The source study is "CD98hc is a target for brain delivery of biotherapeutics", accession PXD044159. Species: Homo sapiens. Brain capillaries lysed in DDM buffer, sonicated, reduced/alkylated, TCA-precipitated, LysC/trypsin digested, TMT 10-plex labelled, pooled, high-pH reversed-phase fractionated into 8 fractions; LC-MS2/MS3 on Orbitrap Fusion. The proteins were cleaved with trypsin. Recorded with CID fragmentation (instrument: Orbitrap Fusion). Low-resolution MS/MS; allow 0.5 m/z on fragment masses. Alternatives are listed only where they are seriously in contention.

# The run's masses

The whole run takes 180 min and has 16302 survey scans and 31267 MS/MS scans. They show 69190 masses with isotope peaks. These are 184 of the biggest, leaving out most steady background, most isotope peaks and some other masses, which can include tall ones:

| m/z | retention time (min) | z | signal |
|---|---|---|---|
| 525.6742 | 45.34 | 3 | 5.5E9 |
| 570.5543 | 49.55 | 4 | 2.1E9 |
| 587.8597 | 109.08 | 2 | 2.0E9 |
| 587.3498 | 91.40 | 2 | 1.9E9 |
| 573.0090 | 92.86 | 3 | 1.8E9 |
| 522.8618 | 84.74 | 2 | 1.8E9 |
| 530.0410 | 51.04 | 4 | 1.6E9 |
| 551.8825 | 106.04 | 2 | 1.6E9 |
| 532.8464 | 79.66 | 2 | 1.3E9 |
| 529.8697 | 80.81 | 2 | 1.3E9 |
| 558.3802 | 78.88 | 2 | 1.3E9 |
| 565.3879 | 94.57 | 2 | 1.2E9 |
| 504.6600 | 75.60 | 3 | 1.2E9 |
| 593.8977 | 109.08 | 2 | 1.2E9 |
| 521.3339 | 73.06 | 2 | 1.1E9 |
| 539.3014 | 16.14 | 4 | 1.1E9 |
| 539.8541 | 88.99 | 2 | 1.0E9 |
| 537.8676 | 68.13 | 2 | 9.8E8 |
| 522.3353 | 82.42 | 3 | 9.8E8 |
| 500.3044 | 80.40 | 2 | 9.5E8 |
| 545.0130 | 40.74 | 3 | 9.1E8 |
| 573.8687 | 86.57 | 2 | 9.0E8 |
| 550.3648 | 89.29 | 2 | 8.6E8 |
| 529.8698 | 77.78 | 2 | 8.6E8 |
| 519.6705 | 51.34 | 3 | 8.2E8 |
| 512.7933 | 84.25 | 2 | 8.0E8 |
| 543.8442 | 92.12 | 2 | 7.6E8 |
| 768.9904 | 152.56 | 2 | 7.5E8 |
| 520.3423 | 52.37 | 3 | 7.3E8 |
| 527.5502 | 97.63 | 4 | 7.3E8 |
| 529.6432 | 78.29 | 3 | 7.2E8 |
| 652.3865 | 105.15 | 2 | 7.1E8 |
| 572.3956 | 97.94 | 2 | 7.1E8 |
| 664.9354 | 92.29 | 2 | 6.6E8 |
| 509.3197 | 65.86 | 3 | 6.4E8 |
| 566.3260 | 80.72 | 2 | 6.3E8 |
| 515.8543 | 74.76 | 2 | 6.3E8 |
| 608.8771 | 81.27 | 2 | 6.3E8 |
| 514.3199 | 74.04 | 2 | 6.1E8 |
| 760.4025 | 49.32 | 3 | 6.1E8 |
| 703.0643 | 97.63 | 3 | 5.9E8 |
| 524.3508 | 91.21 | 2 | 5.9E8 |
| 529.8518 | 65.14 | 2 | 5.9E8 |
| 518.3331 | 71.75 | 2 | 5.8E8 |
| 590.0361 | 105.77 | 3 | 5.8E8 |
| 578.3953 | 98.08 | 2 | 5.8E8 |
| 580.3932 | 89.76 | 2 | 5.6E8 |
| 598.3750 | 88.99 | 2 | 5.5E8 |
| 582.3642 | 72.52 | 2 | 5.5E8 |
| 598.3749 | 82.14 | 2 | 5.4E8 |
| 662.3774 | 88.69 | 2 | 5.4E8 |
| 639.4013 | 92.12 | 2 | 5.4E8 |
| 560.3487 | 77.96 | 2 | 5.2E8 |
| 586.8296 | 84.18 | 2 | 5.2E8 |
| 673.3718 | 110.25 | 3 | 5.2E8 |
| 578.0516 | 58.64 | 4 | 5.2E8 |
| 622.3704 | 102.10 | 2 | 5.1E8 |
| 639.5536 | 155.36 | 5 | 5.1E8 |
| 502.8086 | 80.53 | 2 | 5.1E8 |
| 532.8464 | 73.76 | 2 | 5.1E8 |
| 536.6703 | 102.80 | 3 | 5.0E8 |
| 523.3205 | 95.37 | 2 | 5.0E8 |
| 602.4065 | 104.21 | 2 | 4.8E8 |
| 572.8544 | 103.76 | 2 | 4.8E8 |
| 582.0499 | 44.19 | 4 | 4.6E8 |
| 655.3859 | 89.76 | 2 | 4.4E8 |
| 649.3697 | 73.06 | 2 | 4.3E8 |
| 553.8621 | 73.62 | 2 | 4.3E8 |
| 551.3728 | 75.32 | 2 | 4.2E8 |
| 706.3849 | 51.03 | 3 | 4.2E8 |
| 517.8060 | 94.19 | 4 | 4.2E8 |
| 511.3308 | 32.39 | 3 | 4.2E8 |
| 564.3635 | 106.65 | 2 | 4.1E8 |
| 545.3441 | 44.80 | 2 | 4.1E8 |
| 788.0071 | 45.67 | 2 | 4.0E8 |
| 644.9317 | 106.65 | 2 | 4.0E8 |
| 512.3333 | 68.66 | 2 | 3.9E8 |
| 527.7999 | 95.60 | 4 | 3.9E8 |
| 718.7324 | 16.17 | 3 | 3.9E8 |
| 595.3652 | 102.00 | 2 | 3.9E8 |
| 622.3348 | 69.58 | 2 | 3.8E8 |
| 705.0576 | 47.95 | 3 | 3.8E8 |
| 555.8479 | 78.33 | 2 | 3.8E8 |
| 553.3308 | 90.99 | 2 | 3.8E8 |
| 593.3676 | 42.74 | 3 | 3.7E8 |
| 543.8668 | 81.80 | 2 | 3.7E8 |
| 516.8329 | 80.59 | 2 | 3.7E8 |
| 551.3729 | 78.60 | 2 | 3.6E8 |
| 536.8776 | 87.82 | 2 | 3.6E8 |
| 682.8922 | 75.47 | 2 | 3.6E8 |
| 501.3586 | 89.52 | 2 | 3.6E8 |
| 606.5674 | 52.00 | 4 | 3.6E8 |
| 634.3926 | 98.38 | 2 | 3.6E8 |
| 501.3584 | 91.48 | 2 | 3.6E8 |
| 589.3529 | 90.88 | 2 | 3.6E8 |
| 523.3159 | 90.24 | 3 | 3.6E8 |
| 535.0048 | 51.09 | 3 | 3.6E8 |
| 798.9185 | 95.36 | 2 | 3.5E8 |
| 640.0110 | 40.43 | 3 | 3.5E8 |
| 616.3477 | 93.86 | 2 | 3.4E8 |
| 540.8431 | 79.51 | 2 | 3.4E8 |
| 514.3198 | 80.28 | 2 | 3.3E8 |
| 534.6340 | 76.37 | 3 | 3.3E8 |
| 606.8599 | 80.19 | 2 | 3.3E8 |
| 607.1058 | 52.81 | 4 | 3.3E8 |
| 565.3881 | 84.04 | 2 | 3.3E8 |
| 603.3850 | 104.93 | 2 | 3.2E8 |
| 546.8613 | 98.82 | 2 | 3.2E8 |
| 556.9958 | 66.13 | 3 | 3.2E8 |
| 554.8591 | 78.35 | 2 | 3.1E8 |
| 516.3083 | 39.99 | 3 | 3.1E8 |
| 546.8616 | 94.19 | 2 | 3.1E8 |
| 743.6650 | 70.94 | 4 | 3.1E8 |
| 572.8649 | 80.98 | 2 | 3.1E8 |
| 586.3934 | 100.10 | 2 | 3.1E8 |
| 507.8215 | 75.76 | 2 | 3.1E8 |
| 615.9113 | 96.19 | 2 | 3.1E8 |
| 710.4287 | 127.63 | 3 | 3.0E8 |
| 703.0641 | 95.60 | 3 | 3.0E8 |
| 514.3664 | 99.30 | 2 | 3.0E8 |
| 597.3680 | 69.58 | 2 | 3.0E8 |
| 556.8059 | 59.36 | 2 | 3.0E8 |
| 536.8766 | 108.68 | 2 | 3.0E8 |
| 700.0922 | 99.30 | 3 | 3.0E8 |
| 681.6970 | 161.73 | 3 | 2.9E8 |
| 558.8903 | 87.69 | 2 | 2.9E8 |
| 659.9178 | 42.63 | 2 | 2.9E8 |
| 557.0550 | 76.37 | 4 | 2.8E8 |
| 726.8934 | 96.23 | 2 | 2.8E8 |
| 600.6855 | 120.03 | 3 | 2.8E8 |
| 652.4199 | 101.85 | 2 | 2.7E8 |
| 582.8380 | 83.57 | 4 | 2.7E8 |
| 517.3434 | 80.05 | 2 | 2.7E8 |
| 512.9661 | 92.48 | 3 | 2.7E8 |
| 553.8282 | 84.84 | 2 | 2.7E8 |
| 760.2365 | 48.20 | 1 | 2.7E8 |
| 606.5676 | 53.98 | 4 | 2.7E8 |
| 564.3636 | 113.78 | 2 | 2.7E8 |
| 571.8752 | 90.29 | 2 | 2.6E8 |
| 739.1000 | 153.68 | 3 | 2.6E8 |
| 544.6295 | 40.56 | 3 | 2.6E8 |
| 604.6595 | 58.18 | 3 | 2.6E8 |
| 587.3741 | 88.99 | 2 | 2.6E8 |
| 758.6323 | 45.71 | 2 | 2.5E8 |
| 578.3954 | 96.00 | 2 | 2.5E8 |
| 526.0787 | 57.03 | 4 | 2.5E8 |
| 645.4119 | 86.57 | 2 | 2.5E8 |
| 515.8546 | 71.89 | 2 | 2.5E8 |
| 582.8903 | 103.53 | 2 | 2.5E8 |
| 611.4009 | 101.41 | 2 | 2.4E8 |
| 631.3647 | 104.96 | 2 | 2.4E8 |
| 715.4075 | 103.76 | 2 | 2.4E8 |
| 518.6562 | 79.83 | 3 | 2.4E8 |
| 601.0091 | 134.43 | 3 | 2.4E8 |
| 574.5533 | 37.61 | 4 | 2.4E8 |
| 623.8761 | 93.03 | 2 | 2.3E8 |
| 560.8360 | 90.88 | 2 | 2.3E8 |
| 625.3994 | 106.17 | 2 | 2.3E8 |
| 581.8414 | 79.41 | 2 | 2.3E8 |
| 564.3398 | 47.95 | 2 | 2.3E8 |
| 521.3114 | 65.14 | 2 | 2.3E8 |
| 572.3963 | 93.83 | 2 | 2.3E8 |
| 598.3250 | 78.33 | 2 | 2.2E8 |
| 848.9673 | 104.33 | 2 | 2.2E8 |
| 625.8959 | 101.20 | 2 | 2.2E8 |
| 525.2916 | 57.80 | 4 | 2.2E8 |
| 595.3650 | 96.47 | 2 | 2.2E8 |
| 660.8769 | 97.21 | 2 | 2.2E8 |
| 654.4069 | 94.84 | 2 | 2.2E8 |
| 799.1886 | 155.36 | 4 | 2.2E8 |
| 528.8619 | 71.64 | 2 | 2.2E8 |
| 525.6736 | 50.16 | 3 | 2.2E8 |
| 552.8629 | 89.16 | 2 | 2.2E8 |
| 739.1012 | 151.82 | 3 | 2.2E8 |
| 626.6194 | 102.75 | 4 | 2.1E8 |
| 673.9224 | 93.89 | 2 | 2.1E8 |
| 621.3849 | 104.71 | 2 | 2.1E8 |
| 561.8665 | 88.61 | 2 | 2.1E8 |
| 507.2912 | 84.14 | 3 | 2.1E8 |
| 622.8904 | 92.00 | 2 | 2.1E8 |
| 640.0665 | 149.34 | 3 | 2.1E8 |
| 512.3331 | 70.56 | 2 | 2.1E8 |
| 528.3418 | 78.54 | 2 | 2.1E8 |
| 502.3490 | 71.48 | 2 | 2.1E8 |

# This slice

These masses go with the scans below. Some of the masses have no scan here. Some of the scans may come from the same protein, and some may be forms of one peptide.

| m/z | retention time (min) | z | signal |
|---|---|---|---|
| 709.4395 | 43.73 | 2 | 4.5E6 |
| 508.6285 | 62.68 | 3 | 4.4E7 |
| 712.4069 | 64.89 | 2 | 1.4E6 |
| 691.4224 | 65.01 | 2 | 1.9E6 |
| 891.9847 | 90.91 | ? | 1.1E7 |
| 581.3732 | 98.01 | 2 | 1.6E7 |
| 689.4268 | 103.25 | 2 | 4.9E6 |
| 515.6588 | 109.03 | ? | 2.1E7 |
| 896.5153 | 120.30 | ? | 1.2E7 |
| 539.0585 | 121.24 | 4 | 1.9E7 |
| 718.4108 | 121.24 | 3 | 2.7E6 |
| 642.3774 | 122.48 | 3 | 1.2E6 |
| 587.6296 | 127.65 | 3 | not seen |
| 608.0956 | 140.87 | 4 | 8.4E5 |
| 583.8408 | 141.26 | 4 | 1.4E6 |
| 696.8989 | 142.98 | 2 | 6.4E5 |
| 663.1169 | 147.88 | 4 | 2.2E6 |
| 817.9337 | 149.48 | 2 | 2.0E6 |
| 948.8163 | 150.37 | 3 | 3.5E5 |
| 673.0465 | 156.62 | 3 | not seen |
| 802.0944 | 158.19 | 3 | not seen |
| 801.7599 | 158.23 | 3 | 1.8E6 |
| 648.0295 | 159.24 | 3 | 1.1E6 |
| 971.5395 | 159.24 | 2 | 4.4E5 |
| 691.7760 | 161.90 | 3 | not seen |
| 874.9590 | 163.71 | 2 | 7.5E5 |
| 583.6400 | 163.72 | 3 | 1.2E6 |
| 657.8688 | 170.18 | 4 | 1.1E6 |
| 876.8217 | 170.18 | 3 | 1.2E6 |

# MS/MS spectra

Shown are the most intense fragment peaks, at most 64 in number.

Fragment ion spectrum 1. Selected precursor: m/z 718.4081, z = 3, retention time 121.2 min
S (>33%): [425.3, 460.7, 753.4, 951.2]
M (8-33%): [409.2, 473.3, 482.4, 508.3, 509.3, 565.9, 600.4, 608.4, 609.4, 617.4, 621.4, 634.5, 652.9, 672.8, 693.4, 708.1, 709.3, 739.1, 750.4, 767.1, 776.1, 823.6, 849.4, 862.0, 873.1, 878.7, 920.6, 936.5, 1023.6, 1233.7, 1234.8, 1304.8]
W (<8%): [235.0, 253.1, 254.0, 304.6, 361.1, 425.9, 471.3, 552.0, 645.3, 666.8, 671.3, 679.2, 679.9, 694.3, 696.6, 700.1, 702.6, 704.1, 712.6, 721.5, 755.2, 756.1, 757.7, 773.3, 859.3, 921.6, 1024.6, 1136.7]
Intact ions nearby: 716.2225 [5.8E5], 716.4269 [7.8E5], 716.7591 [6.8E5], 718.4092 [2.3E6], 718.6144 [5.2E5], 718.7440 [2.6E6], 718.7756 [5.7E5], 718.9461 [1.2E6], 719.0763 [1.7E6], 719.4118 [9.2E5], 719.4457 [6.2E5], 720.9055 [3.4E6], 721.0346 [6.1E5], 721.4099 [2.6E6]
Sequences that fit:
* [+229.1629]-LQHIQAPLSWELVRPH - near certain
From: Thiol S-methyltransferase TMT1A (TMT1A, Q9H8H3)
Peak labels: b14^2 = 951.2, b6^2 = 460.7, b5^2 = 425.3, y10 = 1233.7, y10^2 = 617.4, b11^2 = 767.1, b6 = 920.6, b3 = 608.4, b12^2 = 823.6, y6 = 750.4, b9-18^2 = 600.4, b13^2 = 873.1, b8^2 = 565.9, y8 = 1023.6, y5 = 621.4, y7 = 936.5, y4 = 508.3, b5 = 849.4, y3 = 409.2, y11 = 1304.8, b14^3 = 634.5, y10 iso1 = 1234.8, y11^2 = 652.9, y12-18^2 = 708.1, b3^2 = 304.6, b4 = 721.5, y8 iso1 = 1024.6, b2 = 471.3, b10^2 = 702.6, b6 iso1 = 921.6, precursor-18^3 = 712.6, y2 = 253.1, y9 = 1136.7

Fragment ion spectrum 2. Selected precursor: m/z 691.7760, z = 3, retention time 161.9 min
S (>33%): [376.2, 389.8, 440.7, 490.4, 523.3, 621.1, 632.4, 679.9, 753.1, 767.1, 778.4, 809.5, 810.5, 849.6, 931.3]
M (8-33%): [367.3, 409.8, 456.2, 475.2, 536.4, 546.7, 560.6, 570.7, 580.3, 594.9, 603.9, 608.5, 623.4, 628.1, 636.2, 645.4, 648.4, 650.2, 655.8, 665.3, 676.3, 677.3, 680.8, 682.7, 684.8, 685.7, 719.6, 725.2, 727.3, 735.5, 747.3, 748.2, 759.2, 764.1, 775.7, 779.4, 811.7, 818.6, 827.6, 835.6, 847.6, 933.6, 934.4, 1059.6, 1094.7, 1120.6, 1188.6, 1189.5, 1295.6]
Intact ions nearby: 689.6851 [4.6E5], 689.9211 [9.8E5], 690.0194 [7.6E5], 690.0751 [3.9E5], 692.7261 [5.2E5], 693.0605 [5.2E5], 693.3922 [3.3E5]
Sequences that fit:
* VISGVLQLGNIVFK[+229.1629]K[+229.1629] - near certain
From: Myosin-9 (MYH9, P35579)
Peak labels: y7^2 = 632.4, b14^2 = 849.6, y13^3 = 621.1, y1 = 376.2, y4^2 = 490.4, y3^2 = 440.7, y10^2 = 809.5, y9^2 = 753.1, y13^2 = 931.3, y2^2 = 367.3, y6^2 = 603.9, b11 = 1094.7, b5 = 456.2

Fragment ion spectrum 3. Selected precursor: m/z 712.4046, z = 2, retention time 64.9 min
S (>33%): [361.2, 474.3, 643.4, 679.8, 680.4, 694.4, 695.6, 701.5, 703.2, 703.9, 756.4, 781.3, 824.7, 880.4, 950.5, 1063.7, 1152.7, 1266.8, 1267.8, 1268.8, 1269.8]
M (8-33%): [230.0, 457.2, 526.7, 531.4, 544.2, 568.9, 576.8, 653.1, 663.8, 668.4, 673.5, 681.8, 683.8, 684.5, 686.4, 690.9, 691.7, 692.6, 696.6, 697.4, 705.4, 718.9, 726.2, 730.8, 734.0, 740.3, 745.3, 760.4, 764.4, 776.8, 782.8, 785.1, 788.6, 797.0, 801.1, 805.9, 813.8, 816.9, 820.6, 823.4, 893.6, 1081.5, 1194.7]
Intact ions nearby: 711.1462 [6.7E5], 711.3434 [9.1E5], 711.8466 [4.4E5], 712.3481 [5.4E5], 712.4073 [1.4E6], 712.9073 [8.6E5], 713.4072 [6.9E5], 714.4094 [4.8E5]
Sequences that fit:
* [+229.1629]-MLGHLVSNAPR - near certain
From: Serine/threonine-protein kinase mTOR (MTOR, P42345)
Peak labels: y10 = 1063.7, precursor-18^2 = 703.2, y9 = 950.5, b5 = 781.3, b6 = 880.4, b1 = 361.2, b2 = 474.3, b9 = 1152.7, y7 = 756.4, y6 = 643.4, b4 = 668.4, y8 = 893.6, y5 = 544.2, b3 = 531.4, b8 = 1081.5, b9^2 = 576.8, y4 = 457.2

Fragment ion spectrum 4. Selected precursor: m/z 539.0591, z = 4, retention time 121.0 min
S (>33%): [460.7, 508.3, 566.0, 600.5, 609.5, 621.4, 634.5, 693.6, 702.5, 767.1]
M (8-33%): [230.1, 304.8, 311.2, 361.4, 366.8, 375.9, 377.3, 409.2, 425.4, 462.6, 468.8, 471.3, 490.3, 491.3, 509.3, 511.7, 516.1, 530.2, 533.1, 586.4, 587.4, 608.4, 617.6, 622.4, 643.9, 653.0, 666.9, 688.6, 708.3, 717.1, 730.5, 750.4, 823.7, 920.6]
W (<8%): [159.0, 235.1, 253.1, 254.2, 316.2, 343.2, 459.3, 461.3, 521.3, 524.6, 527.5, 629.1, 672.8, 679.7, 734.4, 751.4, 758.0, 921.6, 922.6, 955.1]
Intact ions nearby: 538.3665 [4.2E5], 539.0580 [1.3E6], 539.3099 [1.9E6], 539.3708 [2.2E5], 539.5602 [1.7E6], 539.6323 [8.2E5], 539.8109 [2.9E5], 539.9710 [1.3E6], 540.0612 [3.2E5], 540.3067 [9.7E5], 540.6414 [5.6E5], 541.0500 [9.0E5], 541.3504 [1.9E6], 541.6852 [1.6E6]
Same neutral mass as scan 1, at another charge and at about the same time. The peaks in common include that scan's b14^3, y2, y3, y4, y5, y6, y10^2 and y11^2.
Sequences that fit:
* [+229.1629]-LQHIQAPLSWELVRPH - near certain
From: Thiol S-methyltransferase TMT1A (TMT1A, Q9H8H3)
Peak labels: b11^2 = 767.1, b9-18^2 = 600.5, b9^2 = 609.5, y5 = 621.4, y4 = 508.3, b14^3 = 634.5, b8^2 = 566.0, b10^2 = 702.5, b10-18^2 = 693.6, b6^2 = 460.7, b3 or y10-18^2 = 608.4, y6 = 750.4, y7^2 = 468.8, y12^2 = 717.1, y4-18 = 490.3, y5^2 = 311.2, y3 = 409.2, b15^3 = 666.9, y13^3 = 516.1, b5^2 = 425.4, y5 iso1 = 622.4, b6 = 920.6, y11^2 = 653.0, y10^2 = 617.6, y6^2 = 375.9, b3^2 = 304.8, b12^2 = 823.7, b4^2 = 361.4, b2 = 471.3, y11-18^2 = 643.9, b6 iso1 = 921.6, y6 iso1 = 751.4, b1 = 343.2, imm(W) = 159.0, y2-18 = 235.1, y2 = 253.1, b11-18^2 = 758.0

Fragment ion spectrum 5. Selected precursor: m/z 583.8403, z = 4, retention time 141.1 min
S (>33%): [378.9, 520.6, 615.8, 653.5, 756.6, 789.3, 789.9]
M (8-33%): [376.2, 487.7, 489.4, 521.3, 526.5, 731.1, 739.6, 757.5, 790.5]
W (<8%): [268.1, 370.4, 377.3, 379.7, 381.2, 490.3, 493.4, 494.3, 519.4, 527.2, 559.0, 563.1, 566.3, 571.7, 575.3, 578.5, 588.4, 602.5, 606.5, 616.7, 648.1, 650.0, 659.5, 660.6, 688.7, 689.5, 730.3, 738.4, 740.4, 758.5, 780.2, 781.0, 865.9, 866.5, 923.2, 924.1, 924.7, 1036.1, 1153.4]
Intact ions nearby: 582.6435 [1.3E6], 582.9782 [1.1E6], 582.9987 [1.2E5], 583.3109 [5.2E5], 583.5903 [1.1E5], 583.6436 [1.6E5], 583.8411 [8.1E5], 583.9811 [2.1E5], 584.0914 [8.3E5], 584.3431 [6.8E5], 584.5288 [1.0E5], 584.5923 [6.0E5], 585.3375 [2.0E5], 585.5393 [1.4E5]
Sequences that fit:
* [+229.1629]-ARPGEITGYMATVPGLLK[+229.1629] - near certain
From: Myeloid-associated differentiation marker (MYADM, Q96S97)
Peak labels: b13^2 = 789.3, b10^2 = 653.5, y5^2 = 378.9, y5 = 756.6, a3 = 526.5, y1 = 376.2, y2 = 489.4, b12^2 = 739.6, b12-18^2 = 730.3, y1 iso1 = 377.3, y2 iso1 = 490.3, y4 = 659.5, y3 = 602.5, b11^2 = 688.7

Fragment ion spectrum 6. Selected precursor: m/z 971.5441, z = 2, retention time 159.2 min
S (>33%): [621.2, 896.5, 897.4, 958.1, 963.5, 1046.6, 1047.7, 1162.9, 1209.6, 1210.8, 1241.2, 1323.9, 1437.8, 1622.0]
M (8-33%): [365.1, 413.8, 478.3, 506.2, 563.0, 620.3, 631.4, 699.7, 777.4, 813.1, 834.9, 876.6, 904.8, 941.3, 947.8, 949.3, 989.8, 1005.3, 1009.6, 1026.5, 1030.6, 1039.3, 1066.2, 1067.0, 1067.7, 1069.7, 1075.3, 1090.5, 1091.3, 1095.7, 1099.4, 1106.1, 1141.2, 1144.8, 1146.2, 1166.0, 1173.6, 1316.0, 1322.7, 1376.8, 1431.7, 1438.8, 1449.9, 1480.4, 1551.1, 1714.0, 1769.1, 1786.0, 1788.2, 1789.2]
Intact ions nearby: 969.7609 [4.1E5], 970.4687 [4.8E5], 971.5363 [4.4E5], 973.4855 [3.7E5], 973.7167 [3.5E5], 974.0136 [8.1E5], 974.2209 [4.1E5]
Sequences that fit:
* [+229.1629]-YINLYGLQQQGIFR - very likely
From: SLIT-ROBO Rho GTPase-activating protein 3 (SRGAP3, O43295)
Peak labels: precursor-17^2 = 963.5, b5 = 896.5, y10 = 1209.6, y9 = 1046.6, b5 iso1 = 897.4, b2 = 506.2, y11 or b9 = 1322.7, a1 = 365.1, y5 or b3 = 620.3, y7 = 876.6, a2 = 478.3

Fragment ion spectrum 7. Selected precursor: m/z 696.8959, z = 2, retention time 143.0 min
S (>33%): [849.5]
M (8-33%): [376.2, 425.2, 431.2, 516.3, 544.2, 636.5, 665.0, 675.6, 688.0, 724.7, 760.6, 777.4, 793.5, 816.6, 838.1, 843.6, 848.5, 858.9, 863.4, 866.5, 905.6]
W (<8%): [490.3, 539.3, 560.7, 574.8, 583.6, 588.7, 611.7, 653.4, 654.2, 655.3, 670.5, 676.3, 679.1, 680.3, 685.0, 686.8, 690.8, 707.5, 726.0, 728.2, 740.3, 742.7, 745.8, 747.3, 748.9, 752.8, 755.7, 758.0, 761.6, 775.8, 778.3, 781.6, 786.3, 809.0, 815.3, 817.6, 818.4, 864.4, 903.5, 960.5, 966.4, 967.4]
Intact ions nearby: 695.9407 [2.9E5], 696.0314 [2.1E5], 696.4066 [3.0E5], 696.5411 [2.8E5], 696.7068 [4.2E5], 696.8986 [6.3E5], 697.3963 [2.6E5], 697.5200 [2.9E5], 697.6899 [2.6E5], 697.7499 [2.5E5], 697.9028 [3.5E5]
Sequences that fit:
* LMWIPVYGGK[+229.1629] - near certain
From: Collagen alpha-1(XIV) chain (COL14A1, Q05707)
Peak labels: y6 = 849.5, b4 = 544.2, b3 = 431.2, a4 = 516.3, precursor-18^2 = 688.0, y1 = 376.2, y6^2 = 425.2, y3 = 490.3, y4 = 653.4, b7 = 903.5, b6 = 740.3, b8 = 960.5

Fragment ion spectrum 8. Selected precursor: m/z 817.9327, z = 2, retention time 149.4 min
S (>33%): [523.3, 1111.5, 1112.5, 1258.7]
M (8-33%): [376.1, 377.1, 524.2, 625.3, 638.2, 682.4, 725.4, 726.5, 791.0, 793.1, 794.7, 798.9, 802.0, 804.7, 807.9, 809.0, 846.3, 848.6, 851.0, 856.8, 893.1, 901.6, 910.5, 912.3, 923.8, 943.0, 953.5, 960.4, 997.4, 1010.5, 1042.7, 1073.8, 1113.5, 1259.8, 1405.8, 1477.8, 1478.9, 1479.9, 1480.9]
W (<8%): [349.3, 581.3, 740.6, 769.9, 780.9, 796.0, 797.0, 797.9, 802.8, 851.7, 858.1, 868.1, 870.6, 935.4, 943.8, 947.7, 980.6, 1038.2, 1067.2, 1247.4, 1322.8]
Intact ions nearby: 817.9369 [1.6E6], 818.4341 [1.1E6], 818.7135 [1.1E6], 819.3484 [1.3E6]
Sequences that fit:
* [+229.1629]-FFTGPMSDFK[+229.1629] - near certain
From: Mineralization regulator ANKH (ANKH, Q9HCJ1)
Peak labels: b8 = 1112.5, y2 = 523.3, y8 = 1111.5, y9 = 1258.7, precursor-18^2 = 809.0, y7 = 1010.5, y6 = 953.5, b1 = 377.1, b4 = 682.4, b3 = 625.3, y4 = 725.4, b6 = 910.5, y1 = 376.1, b7 = 997.4, y3 = 638.2, b8 iso1 = 1113.5, y9 iso1 = 1259.8, y4 iso1 = 726.5, a1 = 349.3, y6-18 = 935.4

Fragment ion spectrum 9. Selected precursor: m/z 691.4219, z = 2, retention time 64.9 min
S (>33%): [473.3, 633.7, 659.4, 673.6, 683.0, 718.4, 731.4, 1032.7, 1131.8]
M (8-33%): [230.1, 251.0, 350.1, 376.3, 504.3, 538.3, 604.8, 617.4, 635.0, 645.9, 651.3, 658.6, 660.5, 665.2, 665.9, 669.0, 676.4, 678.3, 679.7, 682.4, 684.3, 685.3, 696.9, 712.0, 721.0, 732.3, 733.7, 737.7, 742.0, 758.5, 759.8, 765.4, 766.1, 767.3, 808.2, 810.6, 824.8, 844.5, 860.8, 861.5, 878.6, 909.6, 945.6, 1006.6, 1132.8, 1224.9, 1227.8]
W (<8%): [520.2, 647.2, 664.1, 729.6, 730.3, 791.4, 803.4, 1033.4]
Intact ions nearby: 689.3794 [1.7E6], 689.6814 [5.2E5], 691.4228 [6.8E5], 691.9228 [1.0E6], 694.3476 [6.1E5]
Sequences that fit:
* LHVSTINLQK[+229.1629] - near certain
From: Serine/threonine-protein kinase mTOR (MTOR, P42345)
Peak labels: y4 = 731.4, y7 = 1032.7, y8 = 1131.8, y6^2 = 473.3, y2 = 504.3, precursor-18^2 = 682.4, y1 = 376.3, b8 = 878.6, y9^2 = 635.0, b3 = 350.1, b2 = 251.0, b6 = 651.3, y5 = 844.5, b9 = 1006.6, y4 iso1 = 732.3, y3 = 617.4, y6 = 945.6, b8-17 = 861.5, b5 = 538.3, y8 iso1 = 1132.8, b7 = 765.4, b5-18 = 520.2

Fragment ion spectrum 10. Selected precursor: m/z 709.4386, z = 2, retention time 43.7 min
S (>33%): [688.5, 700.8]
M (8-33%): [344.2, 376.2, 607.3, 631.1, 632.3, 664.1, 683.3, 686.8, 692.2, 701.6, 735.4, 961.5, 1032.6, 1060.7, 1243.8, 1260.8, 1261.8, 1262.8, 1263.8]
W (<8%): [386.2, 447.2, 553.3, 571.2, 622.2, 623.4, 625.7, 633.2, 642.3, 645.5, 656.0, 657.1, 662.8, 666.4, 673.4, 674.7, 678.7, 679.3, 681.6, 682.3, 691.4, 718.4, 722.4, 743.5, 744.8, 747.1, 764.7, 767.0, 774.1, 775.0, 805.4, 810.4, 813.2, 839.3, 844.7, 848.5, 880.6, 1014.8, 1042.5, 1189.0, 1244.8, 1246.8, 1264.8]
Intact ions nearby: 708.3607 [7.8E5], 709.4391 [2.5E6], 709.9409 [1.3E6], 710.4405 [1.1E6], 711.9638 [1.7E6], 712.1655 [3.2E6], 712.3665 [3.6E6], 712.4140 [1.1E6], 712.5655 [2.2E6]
Sequences that fit:
* [+229.1629]-RALIQC[+57.0215]AK[+229.1629] - near certain
From: Vinculin (VCL, P18206)
Peak labels: precursor-18^2 = 700.8, y7 = 1032.6, y1 = 376.2, y4 = 735.4, y3 = 607.3, y6 = 961.5, y5 = 848.5, b4-17 = 666.4, b1 = 386.2, b3-17 = 553.3, y4-17 = 718.4, y2 = 447.2, b7 = 1042.5

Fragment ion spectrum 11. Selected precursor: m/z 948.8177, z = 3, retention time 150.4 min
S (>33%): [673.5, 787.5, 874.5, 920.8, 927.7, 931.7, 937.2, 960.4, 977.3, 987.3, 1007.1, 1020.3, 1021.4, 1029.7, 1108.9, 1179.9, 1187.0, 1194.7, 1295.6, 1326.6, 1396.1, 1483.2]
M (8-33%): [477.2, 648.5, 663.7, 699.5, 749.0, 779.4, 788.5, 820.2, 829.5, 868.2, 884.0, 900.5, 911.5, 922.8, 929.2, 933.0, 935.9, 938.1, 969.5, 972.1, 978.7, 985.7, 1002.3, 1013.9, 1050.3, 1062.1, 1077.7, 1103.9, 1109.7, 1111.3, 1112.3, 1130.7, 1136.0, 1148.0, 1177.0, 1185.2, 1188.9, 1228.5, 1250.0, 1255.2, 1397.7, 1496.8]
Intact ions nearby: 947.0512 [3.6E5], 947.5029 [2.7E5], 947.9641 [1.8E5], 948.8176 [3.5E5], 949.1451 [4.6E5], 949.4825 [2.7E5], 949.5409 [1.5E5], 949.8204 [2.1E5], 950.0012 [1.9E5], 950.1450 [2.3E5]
Sequences that fit:
* [+229.1629]-SFPNAYNTAMAVC[+57.0215]NSISNPVTK[+229.1629] - near certain
From: mRNA-capping enzyme (RNGTT, O60942)
Peak labels: b17^2 = 1029.7, y5 = 787.5, y4 = 673.5, y6 = 874.5, b10 = 1326.6, y17^2 = 1050.3, b12^2 = 749.0, y15^2 = 911.5, b11 = 1397.7, b18-18^2 = 1077.7, b12 = 1496.8, b11^2 = 699.5, y2 = 477.2, y5 iso1 = 788.5, y7-18 = 969.5

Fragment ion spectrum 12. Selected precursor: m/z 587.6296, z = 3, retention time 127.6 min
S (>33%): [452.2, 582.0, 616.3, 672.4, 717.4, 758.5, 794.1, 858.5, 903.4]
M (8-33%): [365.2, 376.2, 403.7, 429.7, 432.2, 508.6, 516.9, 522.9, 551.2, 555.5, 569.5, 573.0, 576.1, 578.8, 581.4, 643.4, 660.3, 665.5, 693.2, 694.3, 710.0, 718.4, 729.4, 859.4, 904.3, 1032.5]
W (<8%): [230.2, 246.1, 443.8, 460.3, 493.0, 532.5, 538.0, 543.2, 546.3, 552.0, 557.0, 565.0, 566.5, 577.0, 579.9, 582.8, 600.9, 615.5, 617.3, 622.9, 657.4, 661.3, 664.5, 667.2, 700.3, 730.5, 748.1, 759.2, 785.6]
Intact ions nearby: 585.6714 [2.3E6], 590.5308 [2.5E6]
Sequences that fit:
* [+229.1629]-PGTMIEWGNNWAR - near certain
From: Protein NipSnap homolog 1 (NIPSNAP1, Q9BPW8)
Peak labels: precursor-18^3 = 582.0, b6 = 858.5, y6 = 717.4, y7^2 = 452.2, b4 = 616.3, y7 = 903.4, b12^2 = 794.1, b11^2 = 758.5, b7^2 = 522.9, b5 = 729.4, b6^2 = 429.7, b6 iso1 = 859.4, y5 = 660.3, b8^2 = 551.2, b5^2 = 365.2, b10^2 = 665.5, y6 iso1 = 718.4, y8^2 = 516.9, y3 = 432.2, y8 = 1032.5, y7 iso1 = 904.3, y4 = 546.3, b5 iso1 = 730.5, b4 iso1 = 617.3, y6-17 = 700.3, y2 = 246.1, y5 iso1 = 661.3

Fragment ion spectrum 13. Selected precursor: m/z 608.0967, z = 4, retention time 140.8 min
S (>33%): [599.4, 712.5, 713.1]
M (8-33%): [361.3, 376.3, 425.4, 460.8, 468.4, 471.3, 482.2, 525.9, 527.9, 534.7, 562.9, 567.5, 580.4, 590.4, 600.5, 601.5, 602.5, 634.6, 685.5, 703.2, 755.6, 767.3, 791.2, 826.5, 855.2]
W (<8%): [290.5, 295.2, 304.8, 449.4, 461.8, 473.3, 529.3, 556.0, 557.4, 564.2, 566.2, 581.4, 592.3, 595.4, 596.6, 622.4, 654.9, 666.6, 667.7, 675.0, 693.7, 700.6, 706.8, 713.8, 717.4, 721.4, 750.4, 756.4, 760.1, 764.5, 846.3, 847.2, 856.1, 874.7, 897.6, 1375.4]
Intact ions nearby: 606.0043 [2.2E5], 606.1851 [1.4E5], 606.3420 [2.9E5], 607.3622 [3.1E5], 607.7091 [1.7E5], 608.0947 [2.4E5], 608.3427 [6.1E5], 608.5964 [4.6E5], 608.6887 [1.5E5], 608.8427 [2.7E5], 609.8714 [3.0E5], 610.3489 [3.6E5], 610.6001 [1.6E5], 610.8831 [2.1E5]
Against scan 4, this peptide measures about 276.15 Da heavier. The peaks in common include that scan's b2, b3^2, b4^2, b5^2, b6^2 and b14^3. Moved by the same mass, divided by the ion's charge: that scan's y2 to 529.3 (y4 here), y3 to 685.5 (y5 here), y5 to 897.6 (y7 here), y5^2 to 449.4 (y7^2 here), y10^2 to 755.6 (y12^2 here).
Sequences that fit:
* [+229.1629]-LQHIQAPLSWELVRPHIY - near certain
From: Thiol S-methyltransferase TMT1A (TMT1A, Q9H8H3)
Peak labels: b16^3 = 712.5, b14^3 = 634.6, y14^2 = 855.2, y12^2 = 755.6, y13^2 = 791.2, b5^2 = 425.4, b11^2 or y6-17 = 767.3, b6^2 = 460.8, b2 = 471.3, y13^3 = 527.9, y5 = 685.5, a3 = 580.4, b3-18 = 590.4, b4^2 = 361.3, b3^2 = 304.8, y2 = 295.2, y4 = 529.3, b4 = 721.4, y7 = 897.6, y7^2 = 449.4

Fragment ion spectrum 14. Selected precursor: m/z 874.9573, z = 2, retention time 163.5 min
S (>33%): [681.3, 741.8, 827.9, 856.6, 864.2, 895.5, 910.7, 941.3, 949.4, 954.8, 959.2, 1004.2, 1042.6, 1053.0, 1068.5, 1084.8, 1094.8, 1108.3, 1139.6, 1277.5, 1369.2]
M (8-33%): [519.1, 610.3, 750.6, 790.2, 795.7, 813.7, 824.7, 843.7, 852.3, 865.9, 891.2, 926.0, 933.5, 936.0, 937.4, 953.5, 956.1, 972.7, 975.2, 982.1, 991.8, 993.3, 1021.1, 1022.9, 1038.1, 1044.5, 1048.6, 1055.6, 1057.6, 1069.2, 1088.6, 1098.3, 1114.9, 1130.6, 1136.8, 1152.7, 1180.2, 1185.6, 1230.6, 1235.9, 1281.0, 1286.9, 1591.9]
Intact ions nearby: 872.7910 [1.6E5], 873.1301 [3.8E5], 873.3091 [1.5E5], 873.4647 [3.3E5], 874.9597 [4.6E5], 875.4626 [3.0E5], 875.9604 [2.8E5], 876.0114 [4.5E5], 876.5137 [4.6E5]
Sequences that fit:
* [+229.1629]-SAMGMFVDAFSK[+229.1629] - near certain
From: Exocyst complex component 8 (EXOC8, Q8IYI6)
Peak labels: b8 = 1068.5, y4 = 681.3, y7 = 1042.6, y6 = 895.5, b9 = 1139.6, b3 = 519.1, y9 = 1230.6, b7 = 953.5, y3 = 610.3, precursor-18^2 = 865.9

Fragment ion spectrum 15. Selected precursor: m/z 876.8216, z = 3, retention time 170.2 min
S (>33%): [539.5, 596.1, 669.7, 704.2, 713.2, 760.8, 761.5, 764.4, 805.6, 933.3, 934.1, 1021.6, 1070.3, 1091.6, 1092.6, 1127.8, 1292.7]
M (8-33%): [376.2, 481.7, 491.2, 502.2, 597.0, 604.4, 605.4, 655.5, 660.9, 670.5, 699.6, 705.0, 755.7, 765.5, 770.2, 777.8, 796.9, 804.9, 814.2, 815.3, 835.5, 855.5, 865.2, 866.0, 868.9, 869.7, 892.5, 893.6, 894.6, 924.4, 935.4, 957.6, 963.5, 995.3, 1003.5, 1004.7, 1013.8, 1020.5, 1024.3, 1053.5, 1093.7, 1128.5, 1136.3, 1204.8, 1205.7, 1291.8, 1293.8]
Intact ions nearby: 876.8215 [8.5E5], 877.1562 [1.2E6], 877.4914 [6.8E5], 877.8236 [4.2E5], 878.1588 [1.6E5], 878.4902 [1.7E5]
Sequences that fit:
* [+229.1629]-AVLALHQDLFSLAQQC[+57.0215]IDK[+229.1629] - near certain
From: Serine/threonine-protein kinase mTOR (MTOR, P42345)
Peak labels: b10^2 = 669.7, b9^2 = 596.1, y4 = 764.4, b15^2 = 933.3, b11^2 = 713.2, b8^2 = 539.5, y7 = 1091.6, y5 = 892.5, y6 = 1020.5, y2 = 491.2, y1 = 376.2, y4 iso1 = 765.5, b13^2 = 804.9, y3 = 604.4, b14^2 = 868.9, y8 = 1204.8, y6-17 = 1003.5, y9 = 1291.8, y14-18^2 = 957.6, y3 iso1 = 605.4

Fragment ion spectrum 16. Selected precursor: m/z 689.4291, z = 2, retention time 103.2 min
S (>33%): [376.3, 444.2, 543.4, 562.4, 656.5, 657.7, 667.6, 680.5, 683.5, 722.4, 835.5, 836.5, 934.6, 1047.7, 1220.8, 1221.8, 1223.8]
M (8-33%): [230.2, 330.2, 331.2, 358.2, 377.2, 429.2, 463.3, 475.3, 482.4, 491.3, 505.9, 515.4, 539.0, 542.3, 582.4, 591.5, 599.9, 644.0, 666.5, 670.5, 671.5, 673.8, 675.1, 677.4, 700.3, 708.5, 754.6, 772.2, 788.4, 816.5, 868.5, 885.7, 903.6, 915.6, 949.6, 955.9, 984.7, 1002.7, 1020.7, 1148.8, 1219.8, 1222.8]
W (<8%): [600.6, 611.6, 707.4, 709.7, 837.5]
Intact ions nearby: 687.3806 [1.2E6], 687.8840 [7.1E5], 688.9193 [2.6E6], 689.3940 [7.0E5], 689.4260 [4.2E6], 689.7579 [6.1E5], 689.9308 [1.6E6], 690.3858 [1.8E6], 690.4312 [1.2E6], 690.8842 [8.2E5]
Sequences that fit:
* [+229.1629]-TLVLC[+57.0215]SVK[+229.1629] - near certain
From: Thiol S-methyltransferase TMT1A (TMT1A, Q9H8H3)
Peak labels: y5 = 835.5, b3 = 543.4, b4 = 656.5, precursor-18^2 = 680.5, y4 = 722.4, y1 = 376.3, b2 = 444.2, y6 = 934.6, y3 = 562.4, y7 = 1047.7, y5 iso1 = 836.5, b1 = 331.2, b7 = 1002.7, b7-18 = 984.7, b5 = 816.5, a3 = 515.4, y2 = 475.3, y1 iso1 = 377.2, b6 = 903.6

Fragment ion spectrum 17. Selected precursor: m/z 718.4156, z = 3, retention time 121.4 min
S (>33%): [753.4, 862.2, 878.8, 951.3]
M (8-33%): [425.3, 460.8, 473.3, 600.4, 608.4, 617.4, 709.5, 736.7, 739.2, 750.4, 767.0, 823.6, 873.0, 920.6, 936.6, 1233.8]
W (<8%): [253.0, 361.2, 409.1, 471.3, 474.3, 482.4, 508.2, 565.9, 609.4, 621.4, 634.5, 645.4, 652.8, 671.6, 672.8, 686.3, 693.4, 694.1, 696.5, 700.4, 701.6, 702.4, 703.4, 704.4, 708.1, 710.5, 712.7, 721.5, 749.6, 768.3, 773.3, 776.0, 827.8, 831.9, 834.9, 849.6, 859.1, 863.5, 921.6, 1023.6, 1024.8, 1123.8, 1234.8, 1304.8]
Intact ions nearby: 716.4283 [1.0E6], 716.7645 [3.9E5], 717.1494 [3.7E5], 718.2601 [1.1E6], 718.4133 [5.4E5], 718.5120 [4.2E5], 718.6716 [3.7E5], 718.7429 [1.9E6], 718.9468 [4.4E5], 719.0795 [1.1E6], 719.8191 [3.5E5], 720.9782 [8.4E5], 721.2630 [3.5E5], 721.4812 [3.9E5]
Same neutral mass as scan 4, in a different charge state and at about the same time. Shared peaks include that scan's b6^2, b8^2, b10^2, b11^2, b12^2, y5, y6 and y10^2.
Sequences that fit:
* [+229.1629]-LQHIQAPLSWELVRPH - very likely
From: Thiol S-methyltransferase TMT1A (TMT1A, Q9H8H3)
Peak labels: b14^2 = 951.3, b6^2 = 460.8, y10 = 1233.8, b6 = 920.6, b5^2 = 425.3, b11^2 = 767.0, b3 = 608.4, y10^2 = 617.4, y6 = 750.4, b13^2 = 873.0, b12^2 = 823.6, y7 = 936.6, b9-18^2 = 600.4, b10^2 = 702.4, y5 = 621.4, b8^2 = 565.9, y8 = 1023.6, y8 iso1 = 1024.8, y10 iso1 = 1234.8, b2 = 471.3, b4 = 721.5, b5 = 849.6, b4^2 = 361.2, y11 = 1304.8, b6 iso1 = 921.6

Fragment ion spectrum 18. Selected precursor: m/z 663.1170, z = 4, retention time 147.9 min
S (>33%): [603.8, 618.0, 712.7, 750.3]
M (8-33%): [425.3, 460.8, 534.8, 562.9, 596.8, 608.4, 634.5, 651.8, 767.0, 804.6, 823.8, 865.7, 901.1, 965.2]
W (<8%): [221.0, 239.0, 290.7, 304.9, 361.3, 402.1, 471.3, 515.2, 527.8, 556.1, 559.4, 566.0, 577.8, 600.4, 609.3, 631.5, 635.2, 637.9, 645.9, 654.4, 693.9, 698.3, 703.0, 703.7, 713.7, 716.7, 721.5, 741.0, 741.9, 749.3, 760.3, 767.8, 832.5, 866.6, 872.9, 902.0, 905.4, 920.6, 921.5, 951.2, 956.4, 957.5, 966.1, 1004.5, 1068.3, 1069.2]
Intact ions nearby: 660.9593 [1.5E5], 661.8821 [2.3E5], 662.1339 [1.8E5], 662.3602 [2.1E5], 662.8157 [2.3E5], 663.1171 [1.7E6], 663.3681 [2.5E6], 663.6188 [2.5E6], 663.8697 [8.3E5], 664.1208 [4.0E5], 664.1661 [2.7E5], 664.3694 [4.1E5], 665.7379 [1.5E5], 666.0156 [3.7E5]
Relative to scan 13, the neutral mass is about 220.08 Da heavier. Recurring here: that scan's b2, b4, b5^2, b6^2, b14^3 and b16^3. Shifted by that mass, divided by the ion's charge: scan 13's y2 to 515.2 (y4 here), y4 to 749.3 (y6 here), y5 to 905.4 (y7 here), y12^2 to 865.7 (y14^2 here), y13^2 to 901.1 (y15^2 here).
Sequences that fit:
* [+229.1629]-LQHIQAPLSWELVRPHIYGY - near certain
From: Thiol S-methyltransferase TMT1A (TMT1A, Q9H8H3)
Peak labels: b16^3 = 712.7, b17^3 = 750.3, b14^3 = 634.5, b3 = 608.4, b6^2 = 460.8, y14^2 = 865.7, b12^2 or b19^3 = 823.8, y15^2 = 901.1, b5^2 = 425.3, y16^2 = 965.2, b11^2 = 767.0, b18^3 = 804.6, y3 = 402.1, b16^2 = 1068.3, y6 = 749.3, b14^2 = 951.2, b2 = 471.3, y7 = 905.4, y8 = 1004.5, b6 = 920.6, y4 = 515.2, y2 = 239.0, b4 = 721.5, b5-17 = 832.5, b6 iso1 = 921.5

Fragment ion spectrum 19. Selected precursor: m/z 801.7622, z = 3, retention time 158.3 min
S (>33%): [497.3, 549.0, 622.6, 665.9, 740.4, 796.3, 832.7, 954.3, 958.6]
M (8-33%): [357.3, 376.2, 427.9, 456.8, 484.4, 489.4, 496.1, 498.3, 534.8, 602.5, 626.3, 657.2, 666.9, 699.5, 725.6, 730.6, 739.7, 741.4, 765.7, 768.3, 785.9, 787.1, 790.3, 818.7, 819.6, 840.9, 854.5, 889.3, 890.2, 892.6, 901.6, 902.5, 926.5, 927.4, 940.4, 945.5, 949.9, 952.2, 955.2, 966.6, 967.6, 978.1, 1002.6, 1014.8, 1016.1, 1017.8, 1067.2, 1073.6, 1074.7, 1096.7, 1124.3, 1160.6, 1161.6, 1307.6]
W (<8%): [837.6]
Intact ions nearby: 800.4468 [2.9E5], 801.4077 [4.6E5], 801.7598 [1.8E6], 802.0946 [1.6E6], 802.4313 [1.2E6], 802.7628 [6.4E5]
Sequences that fit:
* [+229.1629]-RNQLLLEFSFWNEPQPR - near certain
From: Protein NipSnap homolog 1 (NIPSNAP1, Q9BPW8)
Peak labels: b13^2 = 954.3, b7^2 = 549.0, y4 = 497.3, b11^2 = 832.7, b8^2 = 622.6, b9^2 = 665.9, y6 = 740.4, b10-18^2 = 730.6, b10^2 = 739.7, y7 = 926.5, y8 = 1073.6, b6^2 = 484.4, y9 = 1160.6, y8 iso1 = 1074.7, y7 iso1 = 927.4, y4 iso1 = 498.3, b7 = 1096.7, y5 = 626.3, b14^2 = 1002.6, b6 = 967.6, b5^2 = 427.9, y10 = 1307.6, b5 = 854.5, b5-17 = 837.6

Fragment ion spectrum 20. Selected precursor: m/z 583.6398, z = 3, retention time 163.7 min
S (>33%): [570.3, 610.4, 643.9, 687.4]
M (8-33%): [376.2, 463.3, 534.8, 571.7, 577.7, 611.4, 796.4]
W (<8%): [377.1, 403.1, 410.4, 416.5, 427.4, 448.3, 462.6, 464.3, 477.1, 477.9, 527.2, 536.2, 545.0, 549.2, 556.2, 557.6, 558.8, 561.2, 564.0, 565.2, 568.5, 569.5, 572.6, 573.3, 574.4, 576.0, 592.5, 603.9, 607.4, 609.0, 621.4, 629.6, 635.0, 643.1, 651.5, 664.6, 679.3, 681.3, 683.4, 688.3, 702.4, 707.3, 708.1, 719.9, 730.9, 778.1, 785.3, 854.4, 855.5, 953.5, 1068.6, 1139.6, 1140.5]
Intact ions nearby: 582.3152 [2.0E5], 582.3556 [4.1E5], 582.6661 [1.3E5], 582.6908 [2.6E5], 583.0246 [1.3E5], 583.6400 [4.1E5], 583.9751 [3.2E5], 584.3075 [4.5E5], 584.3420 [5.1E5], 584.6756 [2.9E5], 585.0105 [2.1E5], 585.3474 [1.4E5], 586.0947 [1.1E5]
The same neutral mass as scan 14, in a different charge state and at about the same time. Shared peaks include scan 14's b7, b8, b9 and y3.
Sequences that fit:
* [+229.1629]-SAMGMFVDAFSK[+229.1629] - near certain
From: Exocyst complex component 8 (EXOC8, Q8IYI6)
Peak labels: b11^2 = 687.4, b9^2 = 570.3, b10^2 = 643.9, y3 = 610.4, precursor-18^3 = 577.7, y1 = 376.2, y2 = 463.3, b8^2 = 534.8, y3 iso1 = 611.4, y5 = 796.4, b6 = 854.4, b5 = 707.3, b7 = 953.5, b9 = 1139.6, b6 iso1 = 855.5, y6^2 = 448.3, b9 iso1 = 1140.5, y2 iso1 = 464.3, y1 iso1 = 377.1, b8 = 1068.6

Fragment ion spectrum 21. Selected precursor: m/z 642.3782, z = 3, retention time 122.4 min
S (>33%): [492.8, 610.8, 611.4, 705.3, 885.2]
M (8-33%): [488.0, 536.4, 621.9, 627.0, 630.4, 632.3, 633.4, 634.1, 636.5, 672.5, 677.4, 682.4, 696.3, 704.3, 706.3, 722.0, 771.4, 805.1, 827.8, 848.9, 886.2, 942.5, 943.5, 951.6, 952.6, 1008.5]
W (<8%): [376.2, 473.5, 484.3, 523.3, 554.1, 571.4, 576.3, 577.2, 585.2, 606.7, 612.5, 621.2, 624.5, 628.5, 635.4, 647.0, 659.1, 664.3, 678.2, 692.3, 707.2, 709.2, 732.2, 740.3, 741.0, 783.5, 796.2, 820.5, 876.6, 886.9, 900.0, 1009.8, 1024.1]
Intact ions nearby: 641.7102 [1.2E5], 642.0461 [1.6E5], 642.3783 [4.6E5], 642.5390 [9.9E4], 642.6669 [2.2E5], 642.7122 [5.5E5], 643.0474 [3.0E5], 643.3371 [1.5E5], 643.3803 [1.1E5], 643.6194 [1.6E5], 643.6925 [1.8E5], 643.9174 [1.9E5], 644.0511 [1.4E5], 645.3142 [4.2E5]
Sequences that fit:
* [+229.1629]-SMAGELRPASLVVLPR - near certain
From: D-glutamate cyclase, mitochondrial (DGLUCY, Q7Z3D6)
Peak labels: y11^2 = 610.8, b5 = 705.3, b7^2 = 488.0, b13^2 = 771.4, b5 iso1 = 706.3, y9 = 951.6, b14^2 = 827.8, precursor-18^3 = 636.5, y6 = 696.3, y15^2 = 805.1, b8^2 = 536.4, y13^2 = 704.3, y4 = 484.3, b4 = 576.3, y7 = 783.5

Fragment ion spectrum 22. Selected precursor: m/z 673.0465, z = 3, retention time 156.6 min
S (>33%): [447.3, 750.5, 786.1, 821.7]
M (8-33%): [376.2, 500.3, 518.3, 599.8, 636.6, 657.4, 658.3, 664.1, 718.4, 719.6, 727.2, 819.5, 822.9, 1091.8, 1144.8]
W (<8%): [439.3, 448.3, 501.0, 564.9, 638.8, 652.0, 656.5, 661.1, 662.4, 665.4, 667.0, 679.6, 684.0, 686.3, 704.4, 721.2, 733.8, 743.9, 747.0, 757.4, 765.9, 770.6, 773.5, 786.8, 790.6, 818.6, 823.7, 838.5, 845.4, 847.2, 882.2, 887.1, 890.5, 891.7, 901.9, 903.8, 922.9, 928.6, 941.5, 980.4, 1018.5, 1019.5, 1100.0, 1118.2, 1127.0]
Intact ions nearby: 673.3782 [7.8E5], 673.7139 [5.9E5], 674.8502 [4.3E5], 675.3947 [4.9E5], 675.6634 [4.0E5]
Sequences that fit:
* [+229.1629]-FINNPLAQADWAAK[+229.1629] - very likely
From: Myosin-9 (MYH9, P35579)
Peak labels: b12^2 = 786.1, b11^2 = 750.5, b13^2 = 821.7, y2 = 447.3, y1 = 376.2, b10^2 = 657.4, b9^2 = 599.8, y3 = 518.3, b4 = 718.4, b7^2 or y3-18 = 500.3, y5 = 819.5, b4 iso1 = 719.6, y2 iso1 = 448.3, y6 = 890.5, y4 = 704.4, y7 = 1018.5, b6 = 928.6

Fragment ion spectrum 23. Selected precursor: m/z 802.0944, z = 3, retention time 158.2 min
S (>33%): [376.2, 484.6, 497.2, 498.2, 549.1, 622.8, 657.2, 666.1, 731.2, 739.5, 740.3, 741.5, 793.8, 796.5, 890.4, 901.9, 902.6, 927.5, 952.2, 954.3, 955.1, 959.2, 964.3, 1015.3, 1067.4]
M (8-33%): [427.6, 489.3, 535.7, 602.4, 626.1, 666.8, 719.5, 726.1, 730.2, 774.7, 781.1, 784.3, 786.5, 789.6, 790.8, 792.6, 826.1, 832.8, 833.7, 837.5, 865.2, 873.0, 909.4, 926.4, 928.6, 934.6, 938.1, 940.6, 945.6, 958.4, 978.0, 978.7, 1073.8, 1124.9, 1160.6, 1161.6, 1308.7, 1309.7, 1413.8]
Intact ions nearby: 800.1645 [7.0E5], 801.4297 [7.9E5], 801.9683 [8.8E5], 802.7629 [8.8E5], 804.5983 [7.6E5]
Sequences that fit:
* [+229.1629]-RNQLLLEFSFWNEPQPR at M+1 - likely
* [+229.1629]-RNQLLLEFSFWN[+0.9840]EPQPR - long shot
From: Protein NipSnap homolog 1 (NIPSNAP1, Q9BPW8)
Peak labels, assuming the first: b13^2 = 954.3, b7^2 = 549.1, y4 = 497.2, y6 = 740.3, b8^2 = 622.8, b9^2 = 666.1, b10^2 = 739.5, y15^2 = 952.2, b6^2 = 484.6, b11^2 = 832.8, y7 = 926.4, y5 = 626.1, y9 = 1160.6, b5-17 = 837.5, y7-17 = 909.4

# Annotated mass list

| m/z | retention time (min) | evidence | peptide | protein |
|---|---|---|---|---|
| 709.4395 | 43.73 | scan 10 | [+229.1629]-RALIQC[+57.0215]AK[+229.1629] | VCL |
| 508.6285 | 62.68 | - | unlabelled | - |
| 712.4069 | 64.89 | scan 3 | [+229.1629]-MLGHLVSNAPR | MTOR |
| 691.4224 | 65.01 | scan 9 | LHVSTINLQK[+229.1629] | MTOR |
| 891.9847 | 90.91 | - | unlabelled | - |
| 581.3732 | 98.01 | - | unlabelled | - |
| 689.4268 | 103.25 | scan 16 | [+229.1629]-TLVLC[+57.0215]SVK[+229.1629] | TMT1A |
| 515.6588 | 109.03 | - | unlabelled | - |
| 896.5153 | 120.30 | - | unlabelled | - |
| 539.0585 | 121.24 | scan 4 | [+229.1629]-LQHIQAPLSWELVRPH | TMT1A |
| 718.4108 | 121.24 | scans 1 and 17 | [+229.1629]-LQHIQAPLSWELVRPH | TMT1A |
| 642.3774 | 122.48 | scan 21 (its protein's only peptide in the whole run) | [+229.1629]-SMAGELRPASLVVLPR | DGLUCY (rests on one peptide) |
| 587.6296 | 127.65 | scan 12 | [+229.1629]-PGTMIEWGNNWAR | NIPSNAP1 |
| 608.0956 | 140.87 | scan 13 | [+229.1629]-LQHIQAPLSWELVRPHIY | TMT1A |
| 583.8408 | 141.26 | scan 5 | [+229.1629]-ARPGEITGYMATVPGLLK[+229.1629] | MYADM |
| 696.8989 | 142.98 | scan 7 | LMWIPVYGGK[+229.1629] | COL14A1 |
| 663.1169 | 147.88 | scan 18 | [+229.1629]-LQHIQAPLSWELVRPHIYGY | TMT1A |
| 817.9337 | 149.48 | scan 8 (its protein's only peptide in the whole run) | [+229.1629]-FFTGPMSDFK[+229.1629] | ANKH (rests on one peptide) |
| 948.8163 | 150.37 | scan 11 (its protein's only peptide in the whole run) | [+229.1629]-SFPNAYNTAMAVC[+57.0215]NSISNPVTK[+229.1629] | RNGTT (rests on one peptide) |
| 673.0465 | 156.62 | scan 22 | [+229.1629]-FINNPLAQADWAAK[+229.1629] | MYH9 |
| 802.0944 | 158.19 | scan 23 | [+229.1629]-RNQLLLEFSFWNEPQPR at M+1 (uncertain) | NIPSNAP1 |
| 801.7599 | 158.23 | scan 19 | [+229.1629]-RNQLLLEFSFWNEPQPR | NIPSNAP1 |
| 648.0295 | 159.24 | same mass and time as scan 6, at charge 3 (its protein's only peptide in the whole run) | [+229.1629]-YINLYGLQQQGIFR | SRGAP3 (rests on one peptide) |
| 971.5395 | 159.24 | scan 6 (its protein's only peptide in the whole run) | [+229.1629]-YINLYGLQQQGIFR | SRGAP3 (rests on one peptide) |
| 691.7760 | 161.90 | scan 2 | VISGVLQLGNIVFK[+229.1629]K[+229.1629] | MYH9 |
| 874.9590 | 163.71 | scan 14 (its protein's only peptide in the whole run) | [+229.1629]-SAMGMFVDAFSK[+229.1629] | EXOC8 (rests on one peptide) |
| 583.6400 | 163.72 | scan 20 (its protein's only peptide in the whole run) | [+229.1629]-SAMGMFVDAFSK[+229.1629] | EXOC8 (rests on one peptide) |
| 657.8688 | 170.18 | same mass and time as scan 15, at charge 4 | [+229.1629]-AVLALHQDLFSLAQQC[+57.0215]IDK[+229.1629] | MTOR |
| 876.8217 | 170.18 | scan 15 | [+229.1629]-AVLALHQDLFSLAQQC[+57.0215]IDK[+229.1629] | MTOR |

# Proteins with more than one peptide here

- Scans 1, 4, 13, 16, 17 and 18: 4 peptides of Thiol S-methyltransferase TMT1A (TMT1A, Q9H8H3). These scans cover residues 144-151 and 222-241 of its 244 residues.
- Scans 2 and 22: 2 peptides of Myosin-9 (MYH9, P35579). These scans cover residues 16-29 and 342-356 of its 1960 residues.
- Scans 3, 9 and 15: 3 peptides of Serine/threonine-protein kinase mTOR (MTOR, P42345). These scans cover residues 756-766, 1258-1267 and 1548-1566 of its 2549 residues.
- Scans 12, 19 and 23: 2 peptides of Protein NipSnap homolog 1 (NIPSNAP1, Q9BPW8). These scans cover residues 163-179 and 194-206 of its 284 residues.